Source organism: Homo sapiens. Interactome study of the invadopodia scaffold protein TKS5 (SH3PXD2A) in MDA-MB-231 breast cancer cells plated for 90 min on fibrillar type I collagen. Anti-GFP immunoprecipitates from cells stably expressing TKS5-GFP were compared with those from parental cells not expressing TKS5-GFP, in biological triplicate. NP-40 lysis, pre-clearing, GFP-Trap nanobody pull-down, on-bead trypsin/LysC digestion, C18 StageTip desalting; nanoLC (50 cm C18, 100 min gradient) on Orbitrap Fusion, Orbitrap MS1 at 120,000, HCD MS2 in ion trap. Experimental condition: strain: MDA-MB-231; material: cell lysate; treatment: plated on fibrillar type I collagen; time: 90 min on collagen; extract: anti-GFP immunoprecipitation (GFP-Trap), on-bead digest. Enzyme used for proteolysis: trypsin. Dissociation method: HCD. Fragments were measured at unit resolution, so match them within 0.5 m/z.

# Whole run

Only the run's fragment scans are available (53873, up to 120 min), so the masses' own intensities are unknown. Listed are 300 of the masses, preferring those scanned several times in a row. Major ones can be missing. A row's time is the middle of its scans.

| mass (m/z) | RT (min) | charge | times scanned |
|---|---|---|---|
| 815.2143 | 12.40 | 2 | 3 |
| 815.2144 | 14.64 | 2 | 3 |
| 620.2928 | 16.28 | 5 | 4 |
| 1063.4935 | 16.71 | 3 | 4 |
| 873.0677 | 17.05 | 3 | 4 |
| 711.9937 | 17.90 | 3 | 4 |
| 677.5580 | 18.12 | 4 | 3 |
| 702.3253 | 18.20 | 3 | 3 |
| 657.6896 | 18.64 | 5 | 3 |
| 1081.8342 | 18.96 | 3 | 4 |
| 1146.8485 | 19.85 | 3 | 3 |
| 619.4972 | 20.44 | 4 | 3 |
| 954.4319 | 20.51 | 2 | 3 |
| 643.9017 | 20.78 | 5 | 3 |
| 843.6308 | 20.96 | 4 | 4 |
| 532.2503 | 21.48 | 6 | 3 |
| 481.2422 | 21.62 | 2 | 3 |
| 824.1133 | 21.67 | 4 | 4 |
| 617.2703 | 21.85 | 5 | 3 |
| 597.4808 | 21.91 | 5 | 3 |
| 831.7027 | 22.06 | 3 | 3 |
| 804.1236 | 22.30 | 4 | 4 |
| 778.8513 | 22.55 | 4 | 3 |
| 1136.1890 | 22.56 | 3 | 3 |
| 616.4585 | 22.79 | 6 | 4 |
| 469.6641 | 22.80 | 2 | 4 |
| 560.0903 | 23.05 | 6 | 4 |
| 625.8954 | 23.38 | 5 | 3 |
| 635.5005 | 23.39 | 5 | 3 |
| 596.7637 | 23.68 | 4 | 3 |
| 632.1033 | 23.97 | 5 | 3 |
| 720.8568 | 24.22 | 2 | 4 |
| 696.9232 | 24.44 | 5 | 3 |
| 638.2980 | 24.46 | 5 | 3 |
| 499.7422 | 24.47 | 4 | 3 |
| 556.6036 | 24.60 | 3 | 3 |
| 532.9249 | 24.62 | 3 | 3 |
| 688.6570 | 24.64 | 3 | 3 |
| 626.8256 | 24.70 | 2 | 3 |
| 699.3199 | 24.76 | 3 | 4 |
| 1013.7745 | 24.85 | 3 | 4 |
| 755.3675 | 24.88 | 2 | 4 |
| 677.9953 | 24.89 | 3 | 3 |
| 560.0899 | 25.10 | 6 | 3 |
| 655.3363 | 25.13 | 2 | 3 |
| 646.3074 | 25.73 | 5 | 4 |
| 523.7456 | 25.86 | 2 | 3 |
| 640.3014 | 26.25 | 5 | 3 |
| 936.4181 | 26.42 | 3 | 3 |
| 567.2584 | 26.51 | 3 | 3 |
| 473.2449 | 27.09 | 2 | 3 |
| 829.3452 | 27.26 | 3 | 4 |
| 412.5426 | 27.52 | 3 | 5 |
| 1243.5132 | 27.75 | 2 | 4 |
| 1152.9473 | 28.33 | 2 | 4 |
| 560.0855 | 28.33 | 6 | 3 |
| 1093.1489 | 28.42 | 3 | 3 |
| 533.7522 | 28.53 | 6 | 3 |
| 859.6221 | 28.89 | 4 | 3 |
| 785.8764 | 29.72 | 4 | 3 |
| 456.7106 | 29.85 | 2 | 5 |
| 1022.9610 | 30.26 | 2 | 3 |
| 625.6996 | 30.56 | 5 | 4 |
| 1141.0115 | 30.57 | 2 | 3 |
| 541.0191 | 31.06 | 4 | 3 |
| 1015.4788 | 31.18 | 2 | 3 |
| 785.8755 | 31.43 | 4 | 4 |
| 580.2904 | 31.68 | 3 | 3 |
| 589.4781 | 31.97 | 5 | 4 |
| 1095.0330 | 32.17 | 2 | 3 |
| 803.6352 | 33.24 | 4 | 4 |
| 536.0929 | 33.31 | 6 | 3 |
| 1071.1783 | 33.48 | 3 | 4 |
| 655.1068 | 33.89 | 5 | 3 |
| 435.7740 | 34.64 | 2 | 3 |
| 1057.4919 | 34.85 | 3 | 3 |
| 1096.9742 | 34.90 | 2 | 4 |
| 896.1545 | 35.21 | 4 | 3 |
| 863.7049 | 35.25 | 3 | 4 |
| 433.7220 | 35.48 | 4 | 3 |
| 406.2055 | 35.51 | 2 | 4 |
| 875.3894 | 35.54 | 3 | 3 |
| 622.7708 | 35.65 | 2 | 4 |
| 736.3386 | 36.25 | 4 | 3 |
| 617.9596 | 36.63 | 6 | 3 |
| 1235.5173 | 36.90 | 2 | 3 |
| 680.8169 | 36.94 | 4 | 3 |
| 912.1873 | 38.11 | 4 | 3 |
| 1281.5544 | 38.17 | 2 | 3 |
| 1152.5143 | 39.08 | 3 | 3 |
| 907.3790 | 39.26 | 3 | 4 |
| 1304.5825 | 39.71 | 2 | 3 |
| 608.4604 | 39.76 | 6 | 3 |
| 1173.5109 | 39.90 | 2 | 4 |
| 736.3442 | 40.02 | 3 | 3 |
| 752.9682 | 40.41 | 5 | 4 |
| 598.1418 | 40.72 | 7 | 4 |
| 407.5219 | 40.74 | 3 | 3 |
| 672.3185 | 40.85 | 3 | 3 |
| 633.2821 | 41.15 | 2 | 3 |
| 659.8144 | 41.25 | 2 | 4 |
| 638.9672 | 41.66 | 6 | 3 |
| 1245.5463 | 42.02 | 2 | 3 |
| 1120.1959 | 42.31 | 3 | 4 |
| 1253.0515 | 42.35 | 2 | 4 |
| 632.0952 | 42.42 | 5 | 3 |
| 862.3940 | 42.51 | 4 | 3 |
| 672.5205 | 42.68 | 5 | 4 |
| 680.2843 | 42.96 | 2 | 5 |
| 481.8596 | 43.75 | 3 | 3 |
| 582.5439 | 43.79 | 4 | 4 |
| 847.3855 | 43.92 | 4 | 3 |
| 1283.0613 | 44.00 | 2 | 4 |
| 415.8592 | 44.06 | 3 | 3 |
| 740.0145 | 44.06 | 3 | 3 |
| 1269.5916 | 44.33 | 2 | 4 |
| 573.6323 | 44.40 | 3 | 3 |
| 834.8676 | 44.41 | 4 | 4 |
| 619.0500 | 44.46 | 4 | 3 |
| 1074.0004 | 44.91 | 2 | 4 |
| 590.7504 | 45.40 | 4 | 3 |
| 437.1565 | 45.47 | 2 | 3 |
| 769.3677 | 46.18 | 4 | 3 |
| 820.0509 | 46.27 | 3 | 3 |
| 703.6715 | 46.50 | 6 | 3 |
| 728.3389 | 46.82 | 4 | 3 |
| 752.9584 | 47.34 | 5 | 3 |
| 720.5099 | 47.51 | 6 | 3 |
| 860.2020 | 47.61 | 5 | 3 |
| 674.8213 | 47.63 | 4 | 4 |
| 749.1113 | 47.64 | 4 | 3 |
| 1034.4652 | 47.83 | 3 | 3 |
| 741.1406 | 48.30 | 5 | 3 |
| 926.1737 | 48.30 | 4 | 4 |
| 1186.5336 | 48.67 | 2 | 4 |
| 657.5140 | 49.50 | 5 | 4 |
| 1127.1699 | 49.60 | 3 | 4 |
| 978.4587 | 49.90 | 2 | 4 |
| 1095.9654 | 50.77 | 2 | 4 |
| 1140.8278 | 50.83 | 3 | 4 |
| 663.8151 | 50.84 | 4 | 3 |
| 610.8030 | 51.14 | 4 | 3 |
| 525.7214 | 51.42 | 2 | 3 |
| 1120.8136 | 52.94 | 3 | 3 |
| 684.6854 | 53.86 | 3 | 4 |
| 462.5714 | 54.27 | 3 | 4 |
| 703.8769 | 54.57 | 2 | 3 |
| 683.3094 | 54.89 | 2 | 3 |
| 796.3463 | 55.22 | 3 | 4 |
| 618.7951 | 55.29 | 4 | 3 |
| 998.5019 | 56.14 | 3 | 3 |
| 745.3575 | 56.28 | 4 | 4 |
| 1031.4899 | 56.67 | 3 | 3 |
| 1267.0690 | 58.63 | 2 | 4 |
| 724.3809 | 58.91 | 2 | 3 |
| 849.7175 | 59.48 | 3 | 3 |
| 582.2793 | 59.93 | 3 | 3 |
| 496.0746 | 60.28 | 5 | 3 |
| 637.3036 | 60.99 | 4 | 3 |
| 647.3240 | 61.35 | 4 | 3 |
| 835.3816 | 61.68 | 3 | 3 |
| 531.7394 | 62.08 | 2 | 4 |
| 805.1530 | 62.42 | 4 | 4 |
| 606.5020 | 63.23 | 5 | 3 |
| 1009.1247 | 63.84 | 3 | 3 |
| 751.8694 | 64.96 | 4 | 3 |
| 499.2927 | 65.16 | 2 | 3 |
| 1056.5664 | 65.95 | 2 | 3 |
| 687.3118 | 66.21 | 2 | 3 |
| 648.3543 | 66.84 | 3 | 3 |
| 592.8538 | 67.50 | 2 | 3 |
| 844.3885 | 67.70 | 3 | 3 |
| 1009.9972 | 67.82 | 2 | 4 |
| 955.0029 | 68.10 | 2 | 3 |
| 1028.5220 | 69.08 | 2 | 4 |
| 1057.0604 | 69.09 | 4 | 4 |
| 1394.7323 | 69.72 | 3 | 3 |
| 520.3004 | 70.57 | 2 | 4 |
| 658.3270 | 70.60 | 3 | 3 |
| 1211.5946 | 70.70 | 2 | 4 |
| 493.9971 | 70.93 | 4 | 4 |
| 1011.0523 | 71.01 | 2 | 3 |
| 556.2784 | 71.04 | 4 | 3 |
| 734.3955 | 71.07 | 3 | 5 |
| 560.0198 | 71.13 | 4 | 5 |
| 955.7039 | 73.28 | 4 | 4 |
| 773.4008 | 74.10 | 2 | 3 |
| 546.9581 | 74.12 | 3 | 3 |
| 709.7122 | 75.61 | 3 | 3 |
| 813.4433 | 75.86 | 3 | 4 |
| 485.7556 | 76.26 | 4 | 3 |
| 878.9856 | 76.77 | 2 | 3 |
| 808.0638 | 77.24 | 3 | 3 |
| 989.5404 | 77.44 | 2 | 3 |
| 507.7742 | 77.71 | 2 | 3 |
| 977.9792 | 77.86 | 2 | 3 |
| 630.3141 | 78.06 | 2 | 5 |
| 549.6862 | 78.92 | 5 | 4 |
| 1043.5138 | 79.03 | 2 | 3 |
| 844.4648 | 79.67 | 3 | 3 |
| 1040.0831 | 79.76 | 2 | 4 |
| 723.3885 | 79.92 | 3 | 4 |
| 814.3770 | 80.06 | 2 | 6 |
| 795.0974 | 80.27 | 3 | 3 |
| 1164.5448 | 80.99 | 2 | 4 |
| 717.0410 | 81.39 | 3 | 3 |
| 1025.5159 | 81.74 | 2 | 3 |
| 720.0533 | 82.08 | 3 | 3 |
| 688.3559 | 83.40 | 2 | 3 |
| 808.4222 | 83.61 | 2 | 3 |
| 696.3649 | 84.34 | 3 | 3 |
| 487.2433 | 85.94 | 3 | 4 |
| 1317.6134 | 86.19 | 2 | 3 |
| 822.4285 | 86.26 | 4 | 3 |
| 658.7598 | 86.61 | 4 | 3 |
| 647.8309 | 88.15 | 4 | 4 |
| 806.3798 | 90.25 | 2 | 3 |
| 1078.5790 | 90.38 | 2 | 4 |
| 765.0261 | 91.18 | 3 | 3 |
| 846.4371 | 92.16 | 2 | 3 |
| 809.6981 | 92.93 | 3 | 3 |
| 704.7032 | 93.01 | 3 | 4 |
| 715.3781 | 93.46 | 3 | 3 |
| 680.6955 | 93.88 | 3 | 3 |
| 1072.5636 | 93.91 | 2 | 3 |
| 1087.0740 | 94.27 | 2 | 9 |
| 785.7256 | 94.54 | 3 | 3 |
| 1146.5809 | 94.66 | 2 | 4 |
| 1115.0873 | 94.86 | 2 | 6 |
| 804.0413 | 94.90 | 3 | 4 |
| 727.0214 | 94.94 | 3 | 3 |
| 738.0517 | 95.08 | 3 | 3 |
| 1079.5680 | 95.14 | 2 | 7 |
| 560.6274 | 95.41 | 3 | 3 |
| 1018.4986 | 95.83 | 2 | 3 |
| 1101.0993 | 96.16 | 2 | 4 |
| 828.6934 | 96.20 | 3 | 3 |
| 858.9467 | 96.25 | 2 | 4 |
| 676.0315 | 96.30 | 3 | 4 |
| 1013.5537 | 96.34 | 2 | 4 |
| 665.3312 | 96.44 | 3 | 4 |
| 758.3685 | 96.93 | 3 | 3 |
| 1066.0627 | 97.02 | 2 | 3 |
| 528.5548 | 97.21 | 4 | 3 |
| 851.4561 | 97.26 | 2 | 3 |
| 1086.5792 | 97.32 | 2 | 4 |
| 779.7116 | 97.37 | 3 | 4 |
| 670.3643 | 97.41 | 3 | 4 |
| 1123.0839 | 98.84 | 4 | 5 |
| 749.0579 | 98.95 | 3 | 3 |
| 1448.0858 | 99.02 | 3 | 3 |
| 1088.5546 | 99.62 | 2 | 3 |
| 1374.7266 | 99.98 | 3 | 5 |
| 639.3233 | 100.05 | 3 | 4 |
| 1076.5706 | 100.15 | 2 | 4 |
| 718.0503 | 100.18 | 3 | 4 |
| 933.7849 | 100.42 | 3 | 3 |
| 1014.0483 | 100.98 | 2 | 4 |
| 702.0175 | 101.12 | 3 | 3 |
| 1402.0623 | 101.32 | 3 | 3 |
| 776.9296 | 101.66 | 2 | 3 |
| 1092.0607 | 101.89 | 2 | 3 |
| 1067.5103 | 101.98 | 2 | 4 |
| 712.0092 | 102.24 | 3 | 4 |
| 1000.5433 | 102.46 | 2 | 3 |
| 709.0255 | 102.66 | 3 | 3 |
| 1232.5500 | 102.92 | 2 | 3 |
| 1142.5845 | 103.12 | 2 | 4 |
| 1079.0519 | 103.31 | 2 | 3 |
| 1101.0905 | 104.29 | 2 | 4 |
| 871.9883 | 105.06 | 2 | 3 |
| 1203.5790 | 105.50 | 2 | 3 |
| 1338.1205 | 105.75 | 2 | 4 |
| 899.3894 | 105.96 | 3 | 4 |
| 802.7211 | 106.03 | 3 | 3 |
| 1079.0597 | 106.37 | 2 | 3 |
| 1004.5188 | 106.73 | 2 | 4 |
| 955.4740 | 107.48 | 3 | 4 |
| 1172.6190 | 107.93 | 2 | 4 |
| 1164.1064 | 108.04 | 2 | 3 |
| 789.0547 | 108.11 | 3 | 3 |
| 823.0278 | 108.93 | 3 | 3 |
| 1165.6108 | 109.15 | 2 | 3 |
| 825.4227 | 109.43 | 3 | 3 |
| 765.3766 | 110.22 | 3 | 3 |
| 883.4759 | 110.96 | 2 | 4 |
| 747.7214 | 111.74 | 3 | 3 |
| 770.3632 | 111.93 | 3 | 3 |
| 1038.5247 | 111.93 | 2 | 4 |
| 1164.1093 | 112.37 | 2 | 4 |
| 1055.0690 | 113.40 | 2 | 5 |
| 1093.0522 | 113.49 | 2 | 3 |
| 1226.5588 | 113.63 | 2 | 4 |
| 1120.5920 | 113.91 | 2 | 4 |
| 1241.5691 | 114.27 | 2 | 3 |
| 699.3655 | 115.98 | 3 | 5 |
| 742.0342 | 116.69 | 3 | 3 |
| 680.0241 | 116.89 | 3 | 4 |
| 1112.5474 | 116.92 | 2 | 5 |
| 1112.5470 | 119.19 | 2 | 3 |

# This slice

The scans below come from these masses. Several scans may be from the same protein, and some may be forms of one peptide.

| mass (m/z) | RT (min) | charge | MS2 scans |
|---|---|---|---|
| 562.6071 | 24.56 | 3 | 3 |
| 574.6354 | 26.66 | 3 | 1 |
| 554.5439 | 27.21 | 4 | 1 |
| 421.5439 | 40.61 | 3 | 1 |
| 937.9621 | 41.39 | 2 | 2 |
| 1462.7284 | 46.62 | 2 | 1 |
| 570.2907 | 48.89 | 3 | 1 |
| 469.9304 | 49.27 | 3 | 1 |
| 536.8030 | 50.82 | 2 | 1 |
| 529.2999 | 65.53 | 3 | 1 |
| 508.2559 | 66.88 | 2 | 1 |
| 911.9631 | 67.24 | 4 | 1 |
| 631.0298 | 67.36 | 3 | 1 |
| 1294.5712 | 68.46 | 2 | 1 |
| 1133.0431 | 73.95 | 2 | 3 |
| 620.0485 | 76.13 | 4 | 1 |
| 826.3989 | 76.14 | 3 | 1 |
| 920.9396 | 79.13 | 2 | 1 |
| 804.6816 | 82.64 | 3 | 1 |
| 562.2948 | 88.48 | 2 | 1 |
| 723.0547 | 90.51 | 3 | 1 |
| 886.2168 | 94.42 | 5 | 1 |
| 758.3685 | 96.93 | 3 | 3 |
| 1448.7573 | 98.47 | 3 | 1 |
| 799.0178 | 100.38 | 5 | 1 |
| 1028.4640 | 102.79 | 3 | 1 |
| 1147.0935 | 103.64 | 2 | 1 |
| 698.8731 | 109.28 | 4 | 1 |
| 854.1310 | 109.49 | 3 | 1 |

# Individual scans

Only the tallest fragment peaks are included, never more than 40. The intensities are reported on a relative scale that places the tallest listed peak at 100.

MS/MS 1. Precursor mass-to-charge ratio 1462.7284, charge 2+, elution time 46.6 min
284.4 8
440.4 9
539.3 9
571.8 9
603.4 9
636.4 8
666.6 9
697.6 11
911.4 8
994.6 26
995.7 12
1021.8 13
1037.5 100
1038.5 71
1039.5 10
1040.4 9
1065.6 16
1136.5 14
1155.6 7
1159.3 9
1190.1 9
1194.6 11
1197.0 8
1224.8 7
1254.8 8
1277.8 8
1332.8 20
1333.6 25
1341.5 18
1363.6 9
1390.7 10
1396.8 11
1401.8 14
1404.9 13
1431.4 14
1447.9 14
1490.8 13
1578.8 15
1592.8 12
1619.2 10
Fragment matches: 994.6 -> y10 | 1065.6 -> y11 +A | 1136.5 -> y12 +A | 1332.8 -> y14 +PV | 1490.8 -> y16 +SA | 284.4 -> b3 +VLA | 539.3 -> b6 +ALA | 697.6 -> b8 +AS | 1592.8 -> b19 | 1155.6 -> b14-H2O | 440.4 -> a5 | 995.7 -> y10 13C
Peptide: VLAALAASSGSSSASSSSAPVAASSGQATTQSK
Confidence: strong, 90%
Runners-up: -

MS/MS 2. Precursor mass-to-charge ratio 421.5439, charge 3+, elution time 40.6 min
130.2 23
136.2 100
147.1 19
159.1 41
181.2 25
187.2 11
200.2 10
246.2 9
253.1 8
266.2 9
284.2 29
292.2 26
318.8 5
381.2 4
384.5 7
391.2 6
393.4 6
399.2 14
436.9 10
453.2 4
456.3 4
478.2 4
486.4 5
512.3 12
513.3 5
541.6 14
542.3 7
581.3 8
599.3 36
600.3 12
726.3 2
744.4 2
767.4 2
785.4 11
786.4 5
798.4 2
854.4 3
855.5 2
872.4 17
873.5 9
Fragment matches: 147.1 -> y1 +K | 284.2 -> y2 +H | 399.2 -> y3 +D | 200.2 -> y3²⁺ | 512.3 -> y4 +L | 599.3 -> y5 +S | 785.4 -> y6 +W | 393.4 -> y6²⁺ | 872.4 -> y7 +S | 436.9 -> y7²⁺ | 486.4 -> y8²⁺ +V | 292.2 -> b2 +YQ | 391.2 -> b3 +V | 478.2 -> b4 +S | 130.2 -> y1-NH3 | 266.2 -> y2-H2O | 381.2 -> y3-H2O | 581.3 -> y5-H2O | 854.4 -> y7-H2O | 136.2 -> Imm-Y | 159.1 -> Imm-W | 513.3 -> y4 13C | 600.3 -> y5 13C | 786.4 -> y6 13C | 855.5 -> y7-H2O 13C | 873.5 -> y7 13C
Peptide: YQVSWSLDHK
Confidence: very strong, 99%
Runners-up: -

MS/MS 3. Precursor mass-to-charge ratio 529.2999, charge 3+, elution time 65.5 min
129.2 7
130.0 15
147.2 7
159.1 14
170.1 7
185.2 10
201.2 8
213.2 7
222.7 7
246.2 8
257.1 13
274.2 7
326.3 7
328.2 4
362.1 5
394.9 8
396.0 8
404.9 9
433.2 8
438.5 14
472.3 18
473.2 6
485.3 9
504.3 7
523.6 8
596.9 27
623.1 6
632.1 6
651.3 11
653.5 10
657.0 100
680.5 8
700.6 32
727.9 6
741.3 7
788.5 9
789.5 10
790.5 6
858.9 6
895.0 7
Fragment matches: 147.2 -> y1 +K | 433.2 -> y5 | 504.3 -> y6 +A | 651.3 -> y7 +F | 326.3 -> y7²⁺ | 657.0 -> y13²⁺ | 438.5 -> y13³⁺ | 700.6 -> y14²⁺ +S | 129.2 -> y1-H2O | 130.0 -> y1-NH3 | 246.2 -> a2 | 523.6 -> p-H2O³⁺ | 159.1 -> Imm-W
Peptide: WSPVRPLVFAAASGK
Confidence: very strong, 99%
Runners-up: -

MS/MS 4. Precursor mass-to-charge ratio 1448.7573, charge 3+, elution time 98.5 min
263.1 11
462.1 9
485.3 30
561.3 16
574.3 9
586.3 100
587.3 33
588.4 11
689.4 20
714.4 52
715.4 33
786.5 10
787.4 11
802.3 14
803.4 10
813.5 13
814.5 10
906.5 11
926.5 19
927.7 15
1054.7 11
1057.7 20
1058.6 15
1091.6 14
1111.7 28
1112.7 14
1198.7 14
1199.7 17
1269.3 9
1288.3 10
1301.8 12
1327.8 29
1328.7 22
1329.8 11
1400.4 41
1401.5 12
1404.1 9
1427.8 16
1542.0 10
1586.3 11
Fragment matches: 714.4 -> y6 | 1301.8 -> y11 | 586.3 -> b5 | 787.4 -> b13²⁺ | 786.5 -> y14²⁺ or y21³⁺ | 587.3 -> b5 13C
Peptide: SQQELLLDLM(+15.99)WSIWPELPAYGRKAAQFVDLLGYFSLK isolated at M+2
Confidence: very weak, 30%
Runners-up: SQQELLLDLM(+15.99)WSIWPELPAYGRKAAQ(+0.98)FVDLLGYFSLK isolated at M+1 [very weak, 5%]
A deamidated peptide is hard to tell from a heavier isotope of the unmodified one.

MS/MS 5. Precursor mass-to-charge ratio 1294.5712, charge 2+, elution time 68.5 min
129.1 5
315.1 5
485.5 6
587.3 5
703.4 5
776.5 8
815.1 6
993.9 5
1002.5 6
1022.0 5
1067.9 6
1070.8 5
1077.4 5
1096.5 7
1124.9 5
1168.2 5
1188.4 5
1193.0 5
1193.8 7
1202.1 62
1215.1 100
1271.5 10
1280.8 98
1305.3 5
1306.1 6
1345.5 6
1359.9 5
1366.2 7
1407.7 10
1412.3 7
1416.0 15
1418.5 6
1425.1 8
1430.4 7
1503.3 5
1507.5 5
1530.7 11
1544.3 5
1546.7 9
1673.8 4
Fragment matches: none made
Peptide: unassigned

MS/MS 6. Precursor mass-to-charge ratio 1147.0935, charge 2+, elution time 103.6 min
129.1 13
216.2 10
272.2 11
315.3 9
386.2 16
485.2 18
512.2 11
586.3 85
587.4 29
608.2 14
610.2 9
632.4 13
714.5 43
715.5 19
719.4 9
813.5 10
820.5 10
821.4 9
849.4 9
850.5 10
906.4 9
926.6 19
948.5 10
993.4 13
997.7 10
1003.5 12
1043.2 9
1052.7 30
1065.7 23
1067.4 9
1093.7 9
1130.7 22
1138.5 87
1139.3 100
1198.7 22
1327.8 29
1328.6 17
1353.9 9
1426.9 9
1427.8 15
Fragment matches: 272.2 -> y2 +PR | 632.4 -> y5 +VFN | 719.4 -> y6 +S | 820.5 -> y7 +T | 485.2 -> b4 | 386.2 -> y3 or b3 | 1138.5 -> p-H2O²⁺
Peptide: QKEVQMNFLNQLTSVFNPR
Confidence: strong, 90%
Runners-up: -

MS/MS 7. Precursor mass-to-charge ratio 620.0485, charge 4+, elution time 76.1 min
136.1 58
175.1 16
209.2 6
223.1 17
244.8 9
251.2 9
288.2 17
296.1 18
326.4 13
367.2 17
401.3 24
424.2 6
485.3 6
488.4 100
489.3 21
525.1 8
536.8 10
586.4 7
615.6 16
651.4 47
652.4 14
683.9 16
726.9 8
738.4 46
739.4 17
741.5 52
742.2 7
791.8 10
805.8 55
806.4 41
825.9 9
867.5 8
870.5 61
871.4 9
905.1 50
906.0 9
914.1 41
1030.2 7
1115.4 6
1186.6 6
Fragment matches: 175.1 -> y1 +R | 288.2 -> y2 +L | 401.3 -> y3 +L | 488.4 -> y4 +S | 244.8 -> y4²⁺ | 651.4 -> y5 +Y | 326.4 -> y5²⁺ | 738.4 -> y6 +S | 867.5 -> y7 +E | 296.1 -> b3 +SAH | 367.2 -> b4 +A | 424.2 -> b5 +G | 536.8 -> b10²⁺ | 683.9 -> b12²⁺ +FF | 741.5 -> b13²⁺ +D | 805.8 -> b14²⁺ +E | 870.5 -> b15²⁺ +E | 914.1 -> b16²⁺ +S | 1186.6 -> y20-H2O²⁺ | 905.1 -> b16-H2O²⁺ | 1030.2 -> b18-H2O²⁺ | 615.6 -> p-H2O⁴⁺ | 136.1 -> Imm-Y | 489.3 -> y4 13C | 652.4 -> y5 13C | 739.4 -> y6 13C
Peptide: SAHAGTYEVRFFDEESYSLLR
Confidence: very strong, 99%
Runners-up: -

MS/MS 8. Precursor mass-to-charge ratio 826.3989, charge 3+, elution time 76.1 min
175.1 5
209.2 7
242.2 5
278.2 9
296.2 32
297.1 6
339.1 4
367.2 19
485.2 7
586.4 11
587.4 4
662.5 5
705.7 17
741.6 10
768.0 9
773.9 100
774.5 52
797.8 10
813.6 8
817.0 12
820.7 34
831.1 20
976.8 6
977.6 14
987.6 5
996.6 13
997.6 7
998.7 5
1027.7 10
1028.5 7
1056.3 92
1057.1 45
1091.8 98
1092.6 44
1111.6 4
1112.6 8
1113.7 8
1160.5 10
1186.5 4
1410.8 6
The same neutral mass as scan 7, at another charge and at about the same time. The peaks in common include scan 7's b3, b4, b13²⁺ and y1.
Fragment matches: 175.1 -> y1 +R | 996.6 -> y8 | 1111.6 -> y9 +D | 831.1 -> y13²⁺ | 976.8 -> y15²⁺ +YE | 1027.7 -> y16²⁺ +T | 1056.3 -> y17²⁺ +G | 1091.8 -> y18²⁺ +A | 1160.5 -> y19²⁺ +H | 773.9 -> y19³⁺ | 296.2 -> b3 +SAH | 367.2 -> b4 +A | 741.6 -> b13²⁺ | 768.0 -> y19-H2O³⁺ | 1186.5 -> y20-H2O²⁺ | 278.2 -> b3-H2O | 339.1 -> a4 | 797.8 -> y20³⁺ or b14-NH3²⁺ | 820.7 -> p-H2O³⁺ | 997.6 -> y8 13C
Peptide: SAHAGTYEVRFFDEESYSLLR
Confidence: strong, 90%
Runners-up: -

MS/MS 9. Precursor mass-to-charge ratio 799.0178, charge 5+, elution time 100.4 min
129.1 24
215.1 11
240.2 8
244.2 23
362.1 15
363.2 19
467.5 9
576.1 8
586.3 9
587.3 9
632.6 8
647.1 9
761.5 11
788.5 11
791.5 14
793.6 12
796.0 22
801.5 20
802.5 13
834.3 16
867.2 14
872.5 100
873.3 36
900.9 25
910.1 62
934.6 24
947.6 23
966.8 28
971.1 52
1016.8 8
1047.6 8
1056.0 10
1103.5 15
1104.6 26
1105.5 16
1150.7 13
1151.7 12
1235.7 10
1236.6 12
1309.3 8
Fragment matches: 244.2 -> y2 +PK | 801.5 -> y7 | 576.1 -> y10²⁺ +SMM | 632.6 -> y11²⁺ +L | 1235.7 -> y23²⁺ | 647.1 -> b11²⁺ | 1016.8 -> b18²⁺ | 872.5 -> b24³⁺ | 910.1 -> b25³⁺ +I | 947.6 -> b26³⁺ +L | 129.1 -> y1-H2O | 240.2 -> b2-H2O | 791.5 -> y22³⁺ or b22³⁺ | 1056.0 -> b19-H2O²⁺ or y29³⁺ | 1150.7 -> y10 or y21²⁺ | 802.5 -> y7 13C
Peptide: KEIIQDVTLHDLDVANARPQGGQDILSMMGQLMKPK isolated at M+1
Confidence: strong, 85%
Runners-up: -

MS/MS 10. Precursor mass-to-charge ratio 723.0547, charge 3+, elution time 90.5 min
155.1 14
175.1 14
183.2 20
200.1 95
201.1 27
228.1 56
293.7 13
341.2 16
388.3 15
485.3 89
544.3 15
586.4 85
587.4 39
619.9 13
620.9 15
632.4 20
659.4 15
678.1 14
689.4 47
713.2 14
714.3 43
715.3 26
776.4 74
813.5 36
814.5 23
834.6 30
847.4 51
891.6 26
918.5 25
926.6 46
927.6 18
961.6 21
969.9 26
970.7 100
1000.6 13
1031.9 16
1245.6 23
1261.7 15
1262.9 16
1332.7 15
Fragment matches: 388.3 -> y3 +KLK | 544.3 -> y5 +GV | 659.4 -> y6 +D | 1000.6 -> y9 +ELV | 1261.7 -> y11 +NF | 713.2 -> y12²⁺ +Y | 834.6 -> y14²⁺ +EN | 926.6 -> y16²⁺ +AL | 969.9 -> y17²⁺ +S | 228.1 -> b2 +NL | 200.1 -> a2
Peptide: NLSALENYNFELVDGVKLK isolated at M+1
Confidence: very strong, 98%
Runners-up: -

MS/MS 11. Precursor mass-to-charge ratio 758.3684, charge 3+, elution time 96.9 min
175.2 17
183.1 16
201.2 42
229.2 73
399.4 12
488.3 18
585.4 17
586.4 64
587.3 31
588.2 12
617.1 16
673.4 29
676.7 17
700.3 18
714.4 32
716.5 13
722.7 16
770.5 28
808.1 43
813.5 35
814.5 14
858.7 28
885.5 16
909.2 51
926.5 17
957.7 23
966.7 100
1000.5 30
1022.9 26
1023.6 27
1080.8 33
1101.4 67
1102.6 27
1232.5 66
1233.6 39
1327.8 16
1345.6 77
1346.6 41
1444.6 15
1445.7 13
Fragment matches: 175.2 -> y1 +R | 488.3 -> y4 +Q(+0.98)SP | 700.3 -> y12²⁺ | 808.1 -> y14²⁺ +QS | 858.7 -> y15²⁺ +T | 1080.8 -> y19²⁺ | 676.7 -> b12²⁺ | 1022.9 -> y18-H2O²⁺ | 183.1 -> a2
Peptide: LPEMSTQSASRYFVTSQ(+0.98)SPR
Confidence: weak, 45%
Runners-up: -

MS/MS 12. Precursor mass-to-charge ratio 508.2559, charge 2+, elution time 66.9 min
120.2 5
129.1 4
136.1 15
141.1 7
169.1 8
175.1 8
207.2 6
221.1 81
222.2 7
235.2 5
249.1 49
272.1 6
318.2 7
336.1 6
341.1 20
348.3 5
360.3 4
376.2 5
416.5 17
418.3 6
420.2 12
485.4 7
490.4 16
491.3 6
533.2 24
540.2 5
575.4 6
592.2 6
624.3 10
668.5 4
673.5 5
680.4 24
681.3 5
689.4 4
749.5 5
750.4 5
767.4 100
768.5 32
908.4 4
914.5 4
Fragment matches: 175.1 -> y1 +R | 420.2 -> y3 +MN | 533.2 -> y4 +L | 680.4 -> y5 +F | 341.1 -> y5²⁺ | 767.4 -> y6 +S | 914.5 -> y7 +F | 249.1 -> b2 +TF | 336.1 -> b3 +S | 272.1 -> y2-NH3 | 749.5 -> y6-H2O | 318.2 -> b3-H2O | 221.1 -> a2 | 120.2 -> Imm-F | 681.3 -> y5 13C | 768.5 -> y6 13C
Peptide: TFSFLMNR
Confidence: very strong, 99%
Runners-up: -

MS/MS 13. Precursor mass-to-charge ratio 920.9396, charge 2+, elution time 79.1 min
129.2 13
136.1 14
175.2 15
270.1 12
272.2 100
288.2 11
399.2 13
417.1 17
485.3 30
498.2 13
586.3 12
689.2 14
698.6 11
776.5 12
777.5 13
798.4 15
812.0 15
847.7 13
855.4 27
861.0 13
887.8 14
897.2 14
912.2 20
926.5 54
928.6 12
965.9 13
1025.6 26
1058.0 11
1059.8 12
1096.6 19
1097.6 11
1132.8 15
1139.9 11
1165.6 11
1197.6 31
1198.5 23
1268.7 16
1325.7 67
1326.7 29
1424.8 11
Fragment matches: 175.2 -> y1 +R | 272.2 -> y2 +P | 855.4 -> y7 | 926.5 -> y8 +A | 1025.6 -> y9 +V | 1096.6 -> y10 +A | 1197.6 -> y11 +T | 1268.7 -> y12 +A | 1325.7 -> y13 +G | 1424.8 -> y14 +V | 777.5 -> y15²⁺ +E | 288.2 -> b3 +GET | 417.1 -> b4 +E | 270.1 -> b3-H2O | 399.2 -> b4-H2O | 498.2 -> b5-H2O | 798.4 -> b9-H2O | 912.2 -> p-H2O²⁺ | 1097.6 -> y10 13C | 1198.5 -> y11 13C | 1326.7 -> y13 13C
Peptide: GETEVGATAVAFSSFDPR
Confidence: very strong, 99%
Runners-up: -

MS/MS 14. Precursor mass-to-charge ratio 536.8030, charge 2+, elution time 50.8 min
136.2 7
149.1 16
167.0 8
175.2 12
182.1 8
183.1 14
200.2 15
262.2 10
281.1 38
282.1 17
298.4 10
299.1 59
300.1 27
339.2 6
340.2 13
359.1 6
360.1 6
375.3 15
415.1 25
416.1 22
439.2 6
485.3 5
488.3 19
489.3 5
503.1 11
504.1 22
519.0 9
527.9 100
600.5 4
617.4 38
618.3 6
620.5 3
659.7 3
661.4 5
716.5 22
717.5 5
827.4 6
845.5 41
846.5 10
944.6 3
Fragment matches: 175.2 -> y1 +R | 262.2 -> y2 +S | 375.3 -> y3 +L | 488.3 -> y4 +L | 617.4 -> y5 +E | 716.5 -> y6 +V | 845.5 -> y7 +E | 944.6 -> y8 +V | 600.5 -> y5-NH3 | 827.4 -> y7-H2O | 339.2 -> b3-H2O | 340.2 -> b3-NH3 | 439.2 -> b4-NH3 | 200.2 -> a2 | 527.9 -> p-H2O²⁺ | 489.3 -> y4 13C | 618.3 -> y5 13C | 717.5 -> y6 13C | 846.5 -> y7 13C
Peptide: QVEVELLSR
Confidence: very strong, 99%
Runners-up: -

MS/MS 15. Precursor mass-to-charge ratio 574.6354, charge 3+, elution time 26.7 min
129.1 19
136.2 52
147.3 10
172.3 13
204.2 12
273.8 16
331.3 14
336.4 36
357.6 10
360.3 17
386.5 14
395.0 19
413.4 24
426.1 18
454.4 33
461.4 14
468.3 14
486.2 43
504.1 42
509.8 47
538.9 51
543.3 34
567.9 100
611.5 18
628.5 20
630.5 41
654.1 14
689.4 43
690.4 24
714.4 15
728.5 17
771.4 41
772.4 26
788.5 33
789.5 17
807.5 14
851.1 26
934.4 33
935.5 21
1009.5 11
Fragment matches: 147.3 -> y1 +K | 204.2 -> y2 +G | 461.4 -> y4 +KE | 689.4 -> y6 +EV | 395.0 -> y7²⁺ +V | 454.4 -> b4 | 714.4 -> b6 +ME | 771.4 -> b7 +G | 386.5 -> b7²⁺ | 934.4 -> b8 +Y | 543.3 -> y5-NH3 | 129.1 -> a1 or y1-H2O | 788.5 -> y7 or b14²⁺ | 136.2 -> Imm-Y | 690.4 -> y6 13C | 772.4 -> b7 13C | 935.5 -> b8 13C
Peptide: RTPVMEGYVEVKEGK
Confidence: very strong, 99%
Runners-up: -

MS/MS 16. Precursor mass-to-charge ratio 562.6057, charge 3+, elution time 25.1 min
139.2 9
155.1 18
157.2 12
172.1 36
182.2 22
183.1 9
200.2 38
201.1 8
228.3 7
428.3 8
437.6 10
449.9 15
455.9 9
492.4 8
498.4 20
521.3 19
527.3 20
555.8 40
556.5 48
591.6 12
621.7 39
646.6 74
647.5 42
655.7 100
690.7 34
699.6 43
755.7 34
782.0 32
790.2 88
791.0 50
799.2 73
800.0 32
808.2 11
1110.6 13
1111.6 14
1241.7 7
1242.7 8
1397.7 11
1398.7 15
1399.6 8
Fragment matches: none made
Peptide: no reliable match

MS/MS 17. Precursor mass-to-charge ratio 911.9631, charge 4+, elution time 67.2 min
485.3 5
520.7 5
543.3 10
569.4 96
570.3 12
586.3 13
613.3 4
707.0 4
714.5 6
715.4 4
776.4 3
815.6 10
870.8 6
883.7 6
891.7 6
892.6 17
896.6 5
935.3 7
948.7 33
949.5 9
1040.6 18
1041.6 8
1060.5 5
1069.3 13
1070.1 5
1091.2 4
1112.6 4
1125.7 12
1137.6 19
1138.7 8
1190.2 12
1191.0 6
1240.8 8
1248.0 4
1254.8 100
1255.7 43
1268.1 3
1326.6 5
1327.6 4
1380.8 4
Fragment matches: 543.3 -> y5 | 1040.6 -> y10 | 1137.6 -> y11 +P | 569.4 -> y11²⁺ | 586.3 -> b7 | 707.0 -> b15²⁺ | 948.7 -> b20²⁺ | 1069.3 -> b23²⁺ +PSG | 1125.7 -> b24²⁺ +L | 1190.2 -> b25²⁺ +E | 1254.8 -> b26²⁺ +E | 714.5 -> a8 | 1041.6 -> y10 13C | 1138.7 -> y11 13C
Peptide: LTVGTGGREAGARGEPSGIEPSGLEEPPGPFVPEAAR
Confidence: strong, 90%
Runners-up: -

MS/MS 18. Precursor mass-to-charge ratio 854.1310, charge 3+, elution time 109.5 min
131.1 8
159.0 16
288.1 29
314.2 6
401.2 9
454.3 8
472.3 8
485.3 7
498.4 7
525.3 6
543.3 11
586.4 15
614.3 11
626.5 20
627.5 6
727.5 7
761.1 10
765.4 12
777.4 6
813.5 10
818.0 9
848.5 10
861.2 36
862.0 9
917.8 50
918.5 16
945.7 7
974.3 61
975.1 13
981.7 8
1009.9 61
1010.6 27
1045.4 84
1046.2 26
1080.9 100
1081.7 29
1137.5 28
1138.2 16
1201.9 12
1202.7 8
Fragment matches: 626.5 -> y5 | 761.1 -> y12²⁺ | 861.2 -> y14²⁺ +SI | 917.8 -> y15²⁺ +L | 974.3 -> y16²⁺ +L | 1009.9 -> y17²⁺ +A | 1045.4 -> y18²⁺ +A | 1080.9 -> y19²⁺ +A | 1137.5 -> y20²⁺ +L | 1201.9 -> y21²⁺ +E | 159.0 -> b2 +SA | 288.1 -> b3 +E | 401.2 -> b4 +L | 472.3 -> b5 +A | 543.3 -> b6 +A | 614.3 -> b7 +A | 727.5 -> b8 +L | 454.3 -> b5-H2O | 525.3 -> b6-H2O | 131.1 -> a2 | 586.4 -> a7 | 627.5 -> y5 13C
Peptide: SAELAAALLSIYMERAEDLPLRK
Confidence: strong, 90%
Runners-up: -

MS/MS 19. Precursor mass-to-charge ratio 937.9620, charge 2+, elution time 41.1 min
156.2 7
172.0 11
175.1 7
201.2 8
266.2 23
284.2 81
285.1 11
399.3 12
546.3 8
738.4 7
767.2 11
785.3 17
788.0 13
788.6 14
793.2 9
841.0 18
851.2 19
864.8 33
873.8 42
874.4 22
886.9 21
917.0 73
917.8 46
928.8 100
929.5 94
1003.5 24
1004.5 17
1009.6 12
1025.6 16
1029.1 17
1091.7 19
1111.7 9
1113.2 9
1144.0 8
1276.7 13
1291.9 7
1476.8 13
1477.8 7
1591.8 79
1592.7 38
Relative to scan 2, the neutral mass is about 612.30 Da heavier. The peaks in common include that scan's y2, y3 and y6. Moved by the same mass: scan 2's b3 to 1003.5 (b9 here).
Fragment matches: 284.2 -> y2 +HK | 399.3 -> y3 +D | 785.3 -> y6 +WSL | 738.4 -> y12²⁺ | 788.0 -> y13²⁺ +V | 1003.5 -> b9 | 1276.7 -> b11 +SW | 1476.8 -> b13 +SL | 1591.8 -> b14 +D | 864.8 -> b15²⁺ +H | 266.2 -> y2-H2O | 928.8 -> p-H2O²⁺ | 1004.5 -> b9 13C | 1477.8 -> b13 13C | 1592.7 -> b14 13C
Peptide: GQDVGRYQVSWSLDHK
Confidence: strong, 90%
Runners-up: -

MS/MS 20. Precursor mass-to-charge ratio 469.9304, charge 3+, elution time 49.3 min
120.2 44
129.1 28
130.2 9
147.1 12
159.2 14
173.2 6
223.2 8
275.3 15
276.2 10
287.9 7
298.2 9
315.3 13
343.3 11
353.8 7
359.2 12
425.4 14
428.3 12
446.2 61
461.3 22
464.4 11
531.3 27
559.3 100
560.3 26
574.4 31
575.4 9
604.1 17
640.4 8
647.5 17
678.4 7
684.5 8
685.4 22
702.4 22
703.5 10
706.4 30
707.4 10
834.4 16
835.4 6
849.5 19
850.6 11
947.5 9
Fragment matches: 147.1 -> y1 +K | 275.3 -> y2 +K | 461.3 -> y3 +W | 574.4 -> y4 +L | 287.9 -> y4²⁺ | 702.4 -> y5 +Q | 849.5 -> y6 +F | 425.4 -> y6²⁺ | 359.2 -> b3 +RSD | 446.2 -> b4 +S | 559.3 -> b5 +L | 706.4 -> b6 +F | 353.8 -> b6²⁺ | 834.4 -> b7 +Q | 947.5 -> b8 +L | 685.4 -> y5-NH3 | 428.3 -> b4-H2O | 678.4 -> a6 | 129.1 -> a1 or y1-H2O | 120.2 -> Imm-F | 159.2 -> Imm-W | 560.3 -> b5 13C | 575.4 -> y4 13C | 703.5 -> y5 13C | 707.4 -> b6 13C | 835.4 -> b7 13C | 850.6 -> y6 13C
Peptide: RSDSLFQLWKK
Confidence: very strong, 99%
Runners-up: -

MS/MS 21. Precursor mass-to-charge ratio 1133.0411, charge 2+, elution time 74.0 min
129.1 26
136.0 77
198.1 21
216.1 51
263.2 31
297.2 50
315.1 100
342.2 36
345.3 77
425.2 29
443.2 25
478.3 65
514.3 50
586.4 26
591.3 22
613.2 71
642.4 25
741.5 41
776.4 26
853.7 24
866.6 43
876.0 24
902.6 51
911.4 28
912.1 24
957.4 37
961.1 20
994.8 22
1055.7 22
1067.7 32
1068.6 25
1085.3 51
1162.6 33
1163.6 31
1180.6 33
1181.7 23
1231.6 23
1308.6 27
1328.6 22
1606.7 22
Fragment matches: none made
Peptide: none found

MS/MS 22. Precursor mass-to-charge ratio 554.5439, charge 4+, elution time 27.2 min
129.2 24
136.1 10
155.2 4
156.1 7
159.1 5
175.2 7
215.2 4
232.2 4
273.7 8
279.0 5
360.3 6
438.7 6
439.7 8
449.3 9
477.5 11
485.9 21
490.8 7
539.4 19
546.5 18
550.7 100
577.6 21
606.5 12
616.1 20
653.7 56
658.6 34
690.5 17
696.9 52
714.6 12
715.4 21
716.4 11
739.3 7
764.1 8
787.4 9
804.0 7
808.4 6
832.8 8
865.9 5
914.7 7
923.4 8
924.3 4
Fragment matches: 175.2 -> y1 +R | 658.6 -> y11²⁺ | 577.6 -> y15³⁺ | 923.4 -> y16²⁺ +D | 616.1 -> y16³⁺ | 653.7 -> y17³⁺ +I | 787.4 -> b7 | 539.4 -> y4-NH3 or y14³⁺ | 136.1 -> Imm-Y
Peptide: KEIDDSVLGQTGPYRRPQR
Confidence: strong, 95%
Runners-up: -

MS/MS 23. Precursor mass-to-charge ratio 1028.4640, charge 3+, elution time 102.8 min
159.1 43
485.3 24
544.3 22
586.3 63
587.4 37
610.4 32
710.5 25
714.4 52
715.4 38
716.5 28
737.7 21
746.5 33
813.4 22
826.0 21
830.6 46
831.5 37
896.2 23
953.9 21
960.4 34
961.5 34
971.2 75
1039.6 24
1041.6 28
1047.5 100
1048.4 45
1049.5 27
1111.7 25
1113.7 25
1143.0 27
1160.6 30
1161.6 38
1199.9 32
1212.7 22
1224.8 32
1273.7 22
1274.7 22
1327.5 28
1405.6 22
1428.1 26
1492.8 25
Fragment matches: 544.3 -> y6 | 960.4 -> y10 | 1047.5 -> y11 +S | 1160.6 -> y12 +L | 1273.7 -> y13 +L | 953.9 -> y18²⁺ | 746.5 -> b12²⁺ | 961.5 -> b15²⁺ +WML | 813.4 -> y9-H2O | 830.6 -> b13-H2O²⁺ | 896.2 -> b14-H2O²⁺ | 485.3 -> a4 | 159.1 -> Imm-W | 1048.4 -> y11 13C | 1274.7 -> y13 13C
Peptide: SDFYRYDIDTNTWMLLSEDTAADGGPK isolated at M+2
Confidence: moderate, 80%
Runners-up: SDFYRYDIDTN(+0.98)TWMLLSEDTAADGGPK isolated at M+1 [very weak, 5%]
A deamidated peptide is hard to tell from a heavier isotope of the unmodified one.

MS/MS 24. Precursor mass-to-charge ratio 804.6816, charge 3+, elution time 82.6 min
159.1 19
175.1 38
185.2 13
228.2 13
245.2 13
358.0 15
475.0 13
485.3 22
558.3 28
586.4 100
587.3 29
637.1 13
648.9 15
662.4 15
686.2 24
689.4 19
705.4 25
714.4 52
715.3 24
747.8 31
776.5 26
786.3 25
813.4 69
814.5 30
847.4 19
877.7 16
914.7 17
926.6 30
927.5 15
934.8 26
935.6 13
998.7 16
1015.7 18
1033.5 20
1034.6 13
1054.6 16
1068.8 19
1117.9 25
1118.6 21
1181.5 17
Fragment matches: 175.1 -> y1 +R | 475.0 -> y8²⁺ | 662.4 -> y12²⁺ | 813.4 -> y15²⁺ +SES | 485.3 -> b6 | 786.3 -> b9 +VSD | 689.4 -> b15²⁺ | 776.5 -> b17²⁺ +SS | 998.7 -> b21²⁺
Peptide: AAPSGTVSDSESSNSSSDAEELER
Confidence: strong, 90%
Runners-up: -

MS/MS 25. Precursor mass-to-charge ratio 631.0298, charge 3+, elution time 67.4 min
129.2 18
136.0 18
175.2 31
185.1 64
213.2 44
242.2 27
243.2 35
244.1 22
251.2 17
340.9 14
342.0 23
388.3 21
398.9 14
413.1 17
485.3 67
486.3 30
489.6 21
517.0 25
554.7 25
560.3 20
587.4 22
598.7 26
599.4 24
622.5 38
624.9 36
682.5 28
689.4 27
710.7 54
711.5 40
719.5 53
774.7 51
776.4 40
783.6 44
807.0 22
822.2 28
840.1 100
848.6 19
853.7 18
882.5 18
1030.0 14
Fragment matches: 175.2 -> y1 +R | 682.5 -> y6 | 342.0 -> y6²⁺ | 882.5 -> y8 +SL | 719.5 -> y13²⁺ | 783.6 -> y14²⁺ +Q | 840.1 -> y15²⁺ +L | 213.2 -> b2 +LV | 185.1 -> a2
Peptide: LVLQQQEGLSLGHSILR
Confidence: very strong, 99%
Runners-up: -

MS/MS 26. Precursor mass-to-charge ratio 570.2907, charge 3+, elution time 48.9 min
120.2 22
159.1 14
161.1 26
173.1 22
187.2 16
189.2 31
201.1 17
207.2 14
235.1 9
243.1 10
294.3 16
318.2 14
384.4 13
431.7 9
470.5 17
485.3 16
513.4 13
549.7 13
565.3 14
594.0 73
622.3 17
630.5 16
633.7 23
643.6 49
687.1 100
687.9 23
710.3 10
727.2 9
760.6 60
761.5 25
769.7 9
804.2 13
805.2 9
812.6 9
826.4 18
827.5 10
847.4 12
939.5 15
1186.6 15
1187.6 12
Fragment matches: 812.6 -> y7 | 565.3 -> y10²⁺ +SDD | 1186.6 -> y11 +G | 594.0 -> y11²⁺ | 643.6 -> y12²⁺ +V | 687.1 -> y13²⁺ +S | 760.6 -> y14²⁺ +F | 804.2 -> y15²⁺ +S | 189.2 -> b2 +TS | 318.2 -> b3-H2O | 161.1 -> a2 | 513.4 -> y4 or b10²⁺ | 120.2 -> Imm-F | 1187.6 -> y11 13C
Peptide: TSFSVGSDDELGPIRK isolated at M+1
Confidence: very strong, 99%
Runners-up: -

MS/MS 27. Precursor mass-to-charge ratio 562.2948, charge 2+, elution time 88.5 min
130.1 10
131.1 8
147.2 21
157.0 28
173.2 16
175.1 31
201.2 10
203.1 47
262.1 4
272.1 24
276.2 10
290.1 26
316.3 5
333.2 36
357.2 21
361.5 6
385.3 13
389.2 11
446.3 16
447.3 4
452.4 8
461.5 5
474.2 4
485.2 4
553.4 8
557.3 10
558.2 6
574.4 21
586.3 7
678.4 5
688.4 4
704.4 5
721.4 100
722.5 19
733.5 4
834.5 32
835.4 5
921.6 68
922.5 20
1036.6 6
Fragment matches: 147.2 -> y1 +K | 333.2 -> y2 +W | 446.3 -> y3 +L | 574.4 -> y4 +Q | 721.4 -> y5 +F | 361.5 -> y5²⁺ | 834.5 -> y6 +L | 921.6 -> y7 +S | 461.5 -> y7²⁺ | 1036.6 -> y8 +D | 203.1 -> b2 +SD | 290.1 -> b3 +S | 678.4 -> b6 +LFQ | 130.1 -> y1-NH3 | 316.3 -> y2-NH3 | 557.3 -> y4-NH3 | 704.4 -> y5-NH3 | 452.4 -> y7-H2O²⁺ | 272.1 -> b3-H2O | 385.3 -> b4-H2O | 175.1 -> a2 | 262.1 -> a3 | 553.4 -> p-H2O²⁺ | 447.3 -> y3 13C | 722.5 -> y5 13C | 835.4 -> y6 13C | 922.5 -> y7 13C
Peptide: SDSLFQLWK
Confidence: very strong, 99%
Runners-up: -

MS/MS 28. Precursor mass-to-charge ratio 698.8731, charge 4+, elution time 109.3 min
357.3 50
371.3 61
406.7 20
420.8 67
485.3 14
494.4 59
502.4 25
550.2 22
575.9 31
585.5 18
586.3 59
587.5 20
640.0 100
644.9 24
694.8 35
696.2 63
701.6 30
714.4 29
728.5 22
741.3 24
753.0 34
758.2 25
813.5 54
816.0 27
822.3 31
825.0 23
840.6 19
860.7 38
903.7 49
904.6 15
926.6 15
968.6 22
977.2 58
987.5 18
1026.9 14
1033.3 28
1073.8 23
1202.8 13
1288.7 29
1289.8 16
Fragment matches: 502.4 -> y4 | 728.5 -> y6 +LL | 1073.8 -> y9 +SEE | 1288.7 -> y12 +SGA | 644.9 -> y12²⁺ | 701.6 -> y13²⁺ +L | 758.2 -> y14²⁺ +L | 822.3 -> y15²⁺ +Q | 903.7 -> y16²⁺ +Y | 977.2 -> y17²⁺ +F | 1026.9 -> y18²⁺ +V | 741.3 -> b6 | 420.8 -> b7²⁺ +V | 987.5 -> b8 +F | 494.4 -> b8²⁺ | 575.9 -> b9²⁺ +Y | 640.0 -> b10²⁺ +Q | 696.2 -> b11²⁺ +L | 753.0 -> b12²⁺ +L | 825.0 -> b14²⁺ +SG | 860.7 -> b15²⁺ +A | 1033.3 -> b18²⁺ +SEE | 586.3 -> b5-H2O | 816.0 -> b14-H2O²⁺ | 371.3 -> b6²⁺ or y3-NH3 | 485.3 -> y4-NH3 or b8-H2O²⁺ | 840.6 -> b7 or y7-NH3 | 968.6 -> b17²⁺ or y8-H2O | 587.5 -> b5-H2O 13C | 1289.8 -> y12 13C
Peptide: GERNFHVFYQLLSGASEELLNKLK
Confidence: very strong, 99%
Runners-up: -

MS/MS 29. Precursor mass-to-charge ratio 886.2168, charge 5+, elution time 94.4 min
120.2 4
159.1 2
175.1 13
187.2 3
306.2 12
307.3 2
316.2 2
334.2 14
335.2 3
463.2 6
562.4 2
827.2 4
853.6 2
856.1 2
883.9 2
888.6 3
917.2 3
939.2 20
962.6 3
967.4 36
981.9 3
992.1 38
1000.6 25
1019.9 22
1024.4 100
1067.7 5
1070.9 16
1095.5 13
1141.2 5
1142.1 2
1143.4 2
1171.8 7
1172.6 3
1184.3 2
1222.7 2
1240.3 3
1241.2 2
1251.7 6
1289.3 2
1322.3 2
Fragment matches: 1171.8 -> y21²⁺ | 1240.3 -> y22²⁺ +H | 827.2 -> y22³⁺ | 1000.6 -> y27³⁺ | 1095.5 -> y30³⁺ +GID | 1141.2 -> y31³⁺ +H | 334.2 -> b2 +FW | 463.2 -> b3 +E | 187.2 -> y2-NH3 | 306.2 -> a2 | 159.1 -> Imm-W
Peptide: FWEVISDEHGIDPTGTYHGDSDLQLERINVYYNEATGGK isolated at M+1
Confidence: moderate, 75%
Runners-up: -

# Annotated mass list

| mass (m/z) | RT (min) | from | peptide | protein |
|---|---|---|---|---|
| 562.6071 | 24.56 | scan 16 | not assigned | - |
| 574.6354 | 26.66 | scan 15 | RTPVMEGYVEVKEGK | LOXL2 |
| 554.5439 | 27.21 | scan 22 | KEIDDSVLGQTGPYRRPQR | TIMM44 |
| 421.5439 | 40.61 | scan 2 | YQVSWSLDHK | SSR4 |
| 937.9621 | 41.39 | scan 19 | GQDVGRYQVSWSLDHK | SSR4 |
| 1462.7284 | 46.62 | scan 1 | VLAALAASSGSSSASSSSAPVAASSGQATTQSK | UBR4 |
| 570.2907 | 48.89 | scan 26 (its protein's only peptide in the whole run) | TSFSVGSDDELGPIRK isolated at M+1 | ARHGAP35 (rests on one peptide) |
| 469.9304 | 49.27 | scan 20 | RSDSLFQLWKK | PHLDA2 |
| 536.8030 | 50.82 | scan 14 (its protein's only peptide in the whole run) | QVEVELLSR | CERS2 (rests on one peptide) |
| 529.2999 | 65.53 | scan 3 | WSPVRPLVFAAASGK | DYNC2I2 |
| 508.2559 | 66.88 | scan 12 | TFSFLMNR | ARHGEF28 |
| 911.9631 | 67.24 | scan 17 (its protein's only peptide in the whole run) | LTVGTGGREAGARGEPSGIEPSGLEEPPGPFVPEAAR | AJUBA (rests on one peptide) |
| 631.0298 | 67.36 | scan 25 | LVLQQQEGLSLGHSILR | ARHGEF28 |
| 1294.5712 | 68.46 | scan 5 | not assigned | - |
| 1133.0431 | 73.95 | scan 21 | not assigned | - |
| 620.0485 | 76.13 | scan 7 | SAHAGTYEVRFFDEESYSLLR | SSR4 |
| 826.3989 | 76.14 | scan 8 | SAHAGTYEVRFFDEESYSLLR | SSR4 |
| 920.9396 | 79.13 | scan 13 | GETEVGATAVAFSSFDPR | DYNC2I2 |
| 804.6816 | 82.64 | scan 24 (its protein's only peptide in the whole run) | AAPSGTVSDSESSNSSSDAEELER | CUSTOS (rests on one peptide) |
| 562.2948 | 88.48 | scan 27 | SDSLFQLWK | PHLDA2 |
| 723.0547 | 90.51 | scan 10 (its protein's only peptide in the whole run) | NLSALENYNFELVDGVKLK isolated at M+1 | NRP1 (rests on one peptide) |
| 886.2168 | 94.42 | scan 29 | FWEVISDEHGIDPTGTYHGDSDLQLERINVYYNEATGGK isolated at M+1 (uncertain) | TUBB4B, if the peptide is right |
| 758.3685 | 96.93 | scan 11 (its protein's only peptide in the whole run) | LPEMSTQSASRYFVTSQ(+0.98)SPR (only a guess) | MXRA5, if the peptide is right (rests on one peptide) |
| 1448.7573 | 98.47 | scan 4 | SQQELLLDLM(+15.99)WSIWPELPAYGRKAAQFVDLLGYFSLK isolated at M+2 (only a guess) | UBR4, if the peptide is right |
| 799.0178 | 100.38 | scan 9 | KEIIQDVTLHDLDVANARPQGGQDILSMMGQLMKPK isolated at M+1 | RUVBL1 |
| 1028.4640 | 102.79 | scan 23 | SDFYRYDIDTNTWMLLSEDTAADGGPK isolated at M+2 (uncertain) | MKLN1 |
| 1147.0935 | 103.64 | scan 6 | QKEVQMNFLNQLTSVFNPR | UBR4 |
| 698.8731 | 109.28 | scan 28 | GERNFHVFYQLLSGASEELLNKLK | MYO1B |
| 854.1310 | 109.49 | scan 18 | SAELAAALLSIYMERAEDLPLRK | ESYT1 |

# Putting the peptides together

- Scans 1 and 6: 2 peptides of E3 ubiquitin-protein ligase UBR4 (UBR4, Q5T4S7). These scans cover residues 186-204 and 3332-3364 of its 5183 residues. Scan 4 may belong here too.
- Scans 2, 7, 8 and 19: 3 peptides of Translocon-associated protein subunit delta (SSR4, P51571). These scans cover residues 80-116 of its 173 residues.
- Scans 3 and 13: 2 peptides of Cytoplasmic dynein 2 intermediate chain 2 (DYNC2I2, Q96EX3). These scans cover residues 331-348 and 443-457 of its 536 residues.
- Scans 12 and 25: 2 peptides of Rho guanine nucleotide exchange factor 28 (ARHGEF28, Q8N1W1). These scans cover residues 622-629 and 1402-1418 of its 1705 residues.
- Scans 20 and 27: 2 peptides of Pleckstrin homology-like domain family A member 2 (PHLDA2, Q53GA4). These scans cover residues 16-26 of its 152 residues.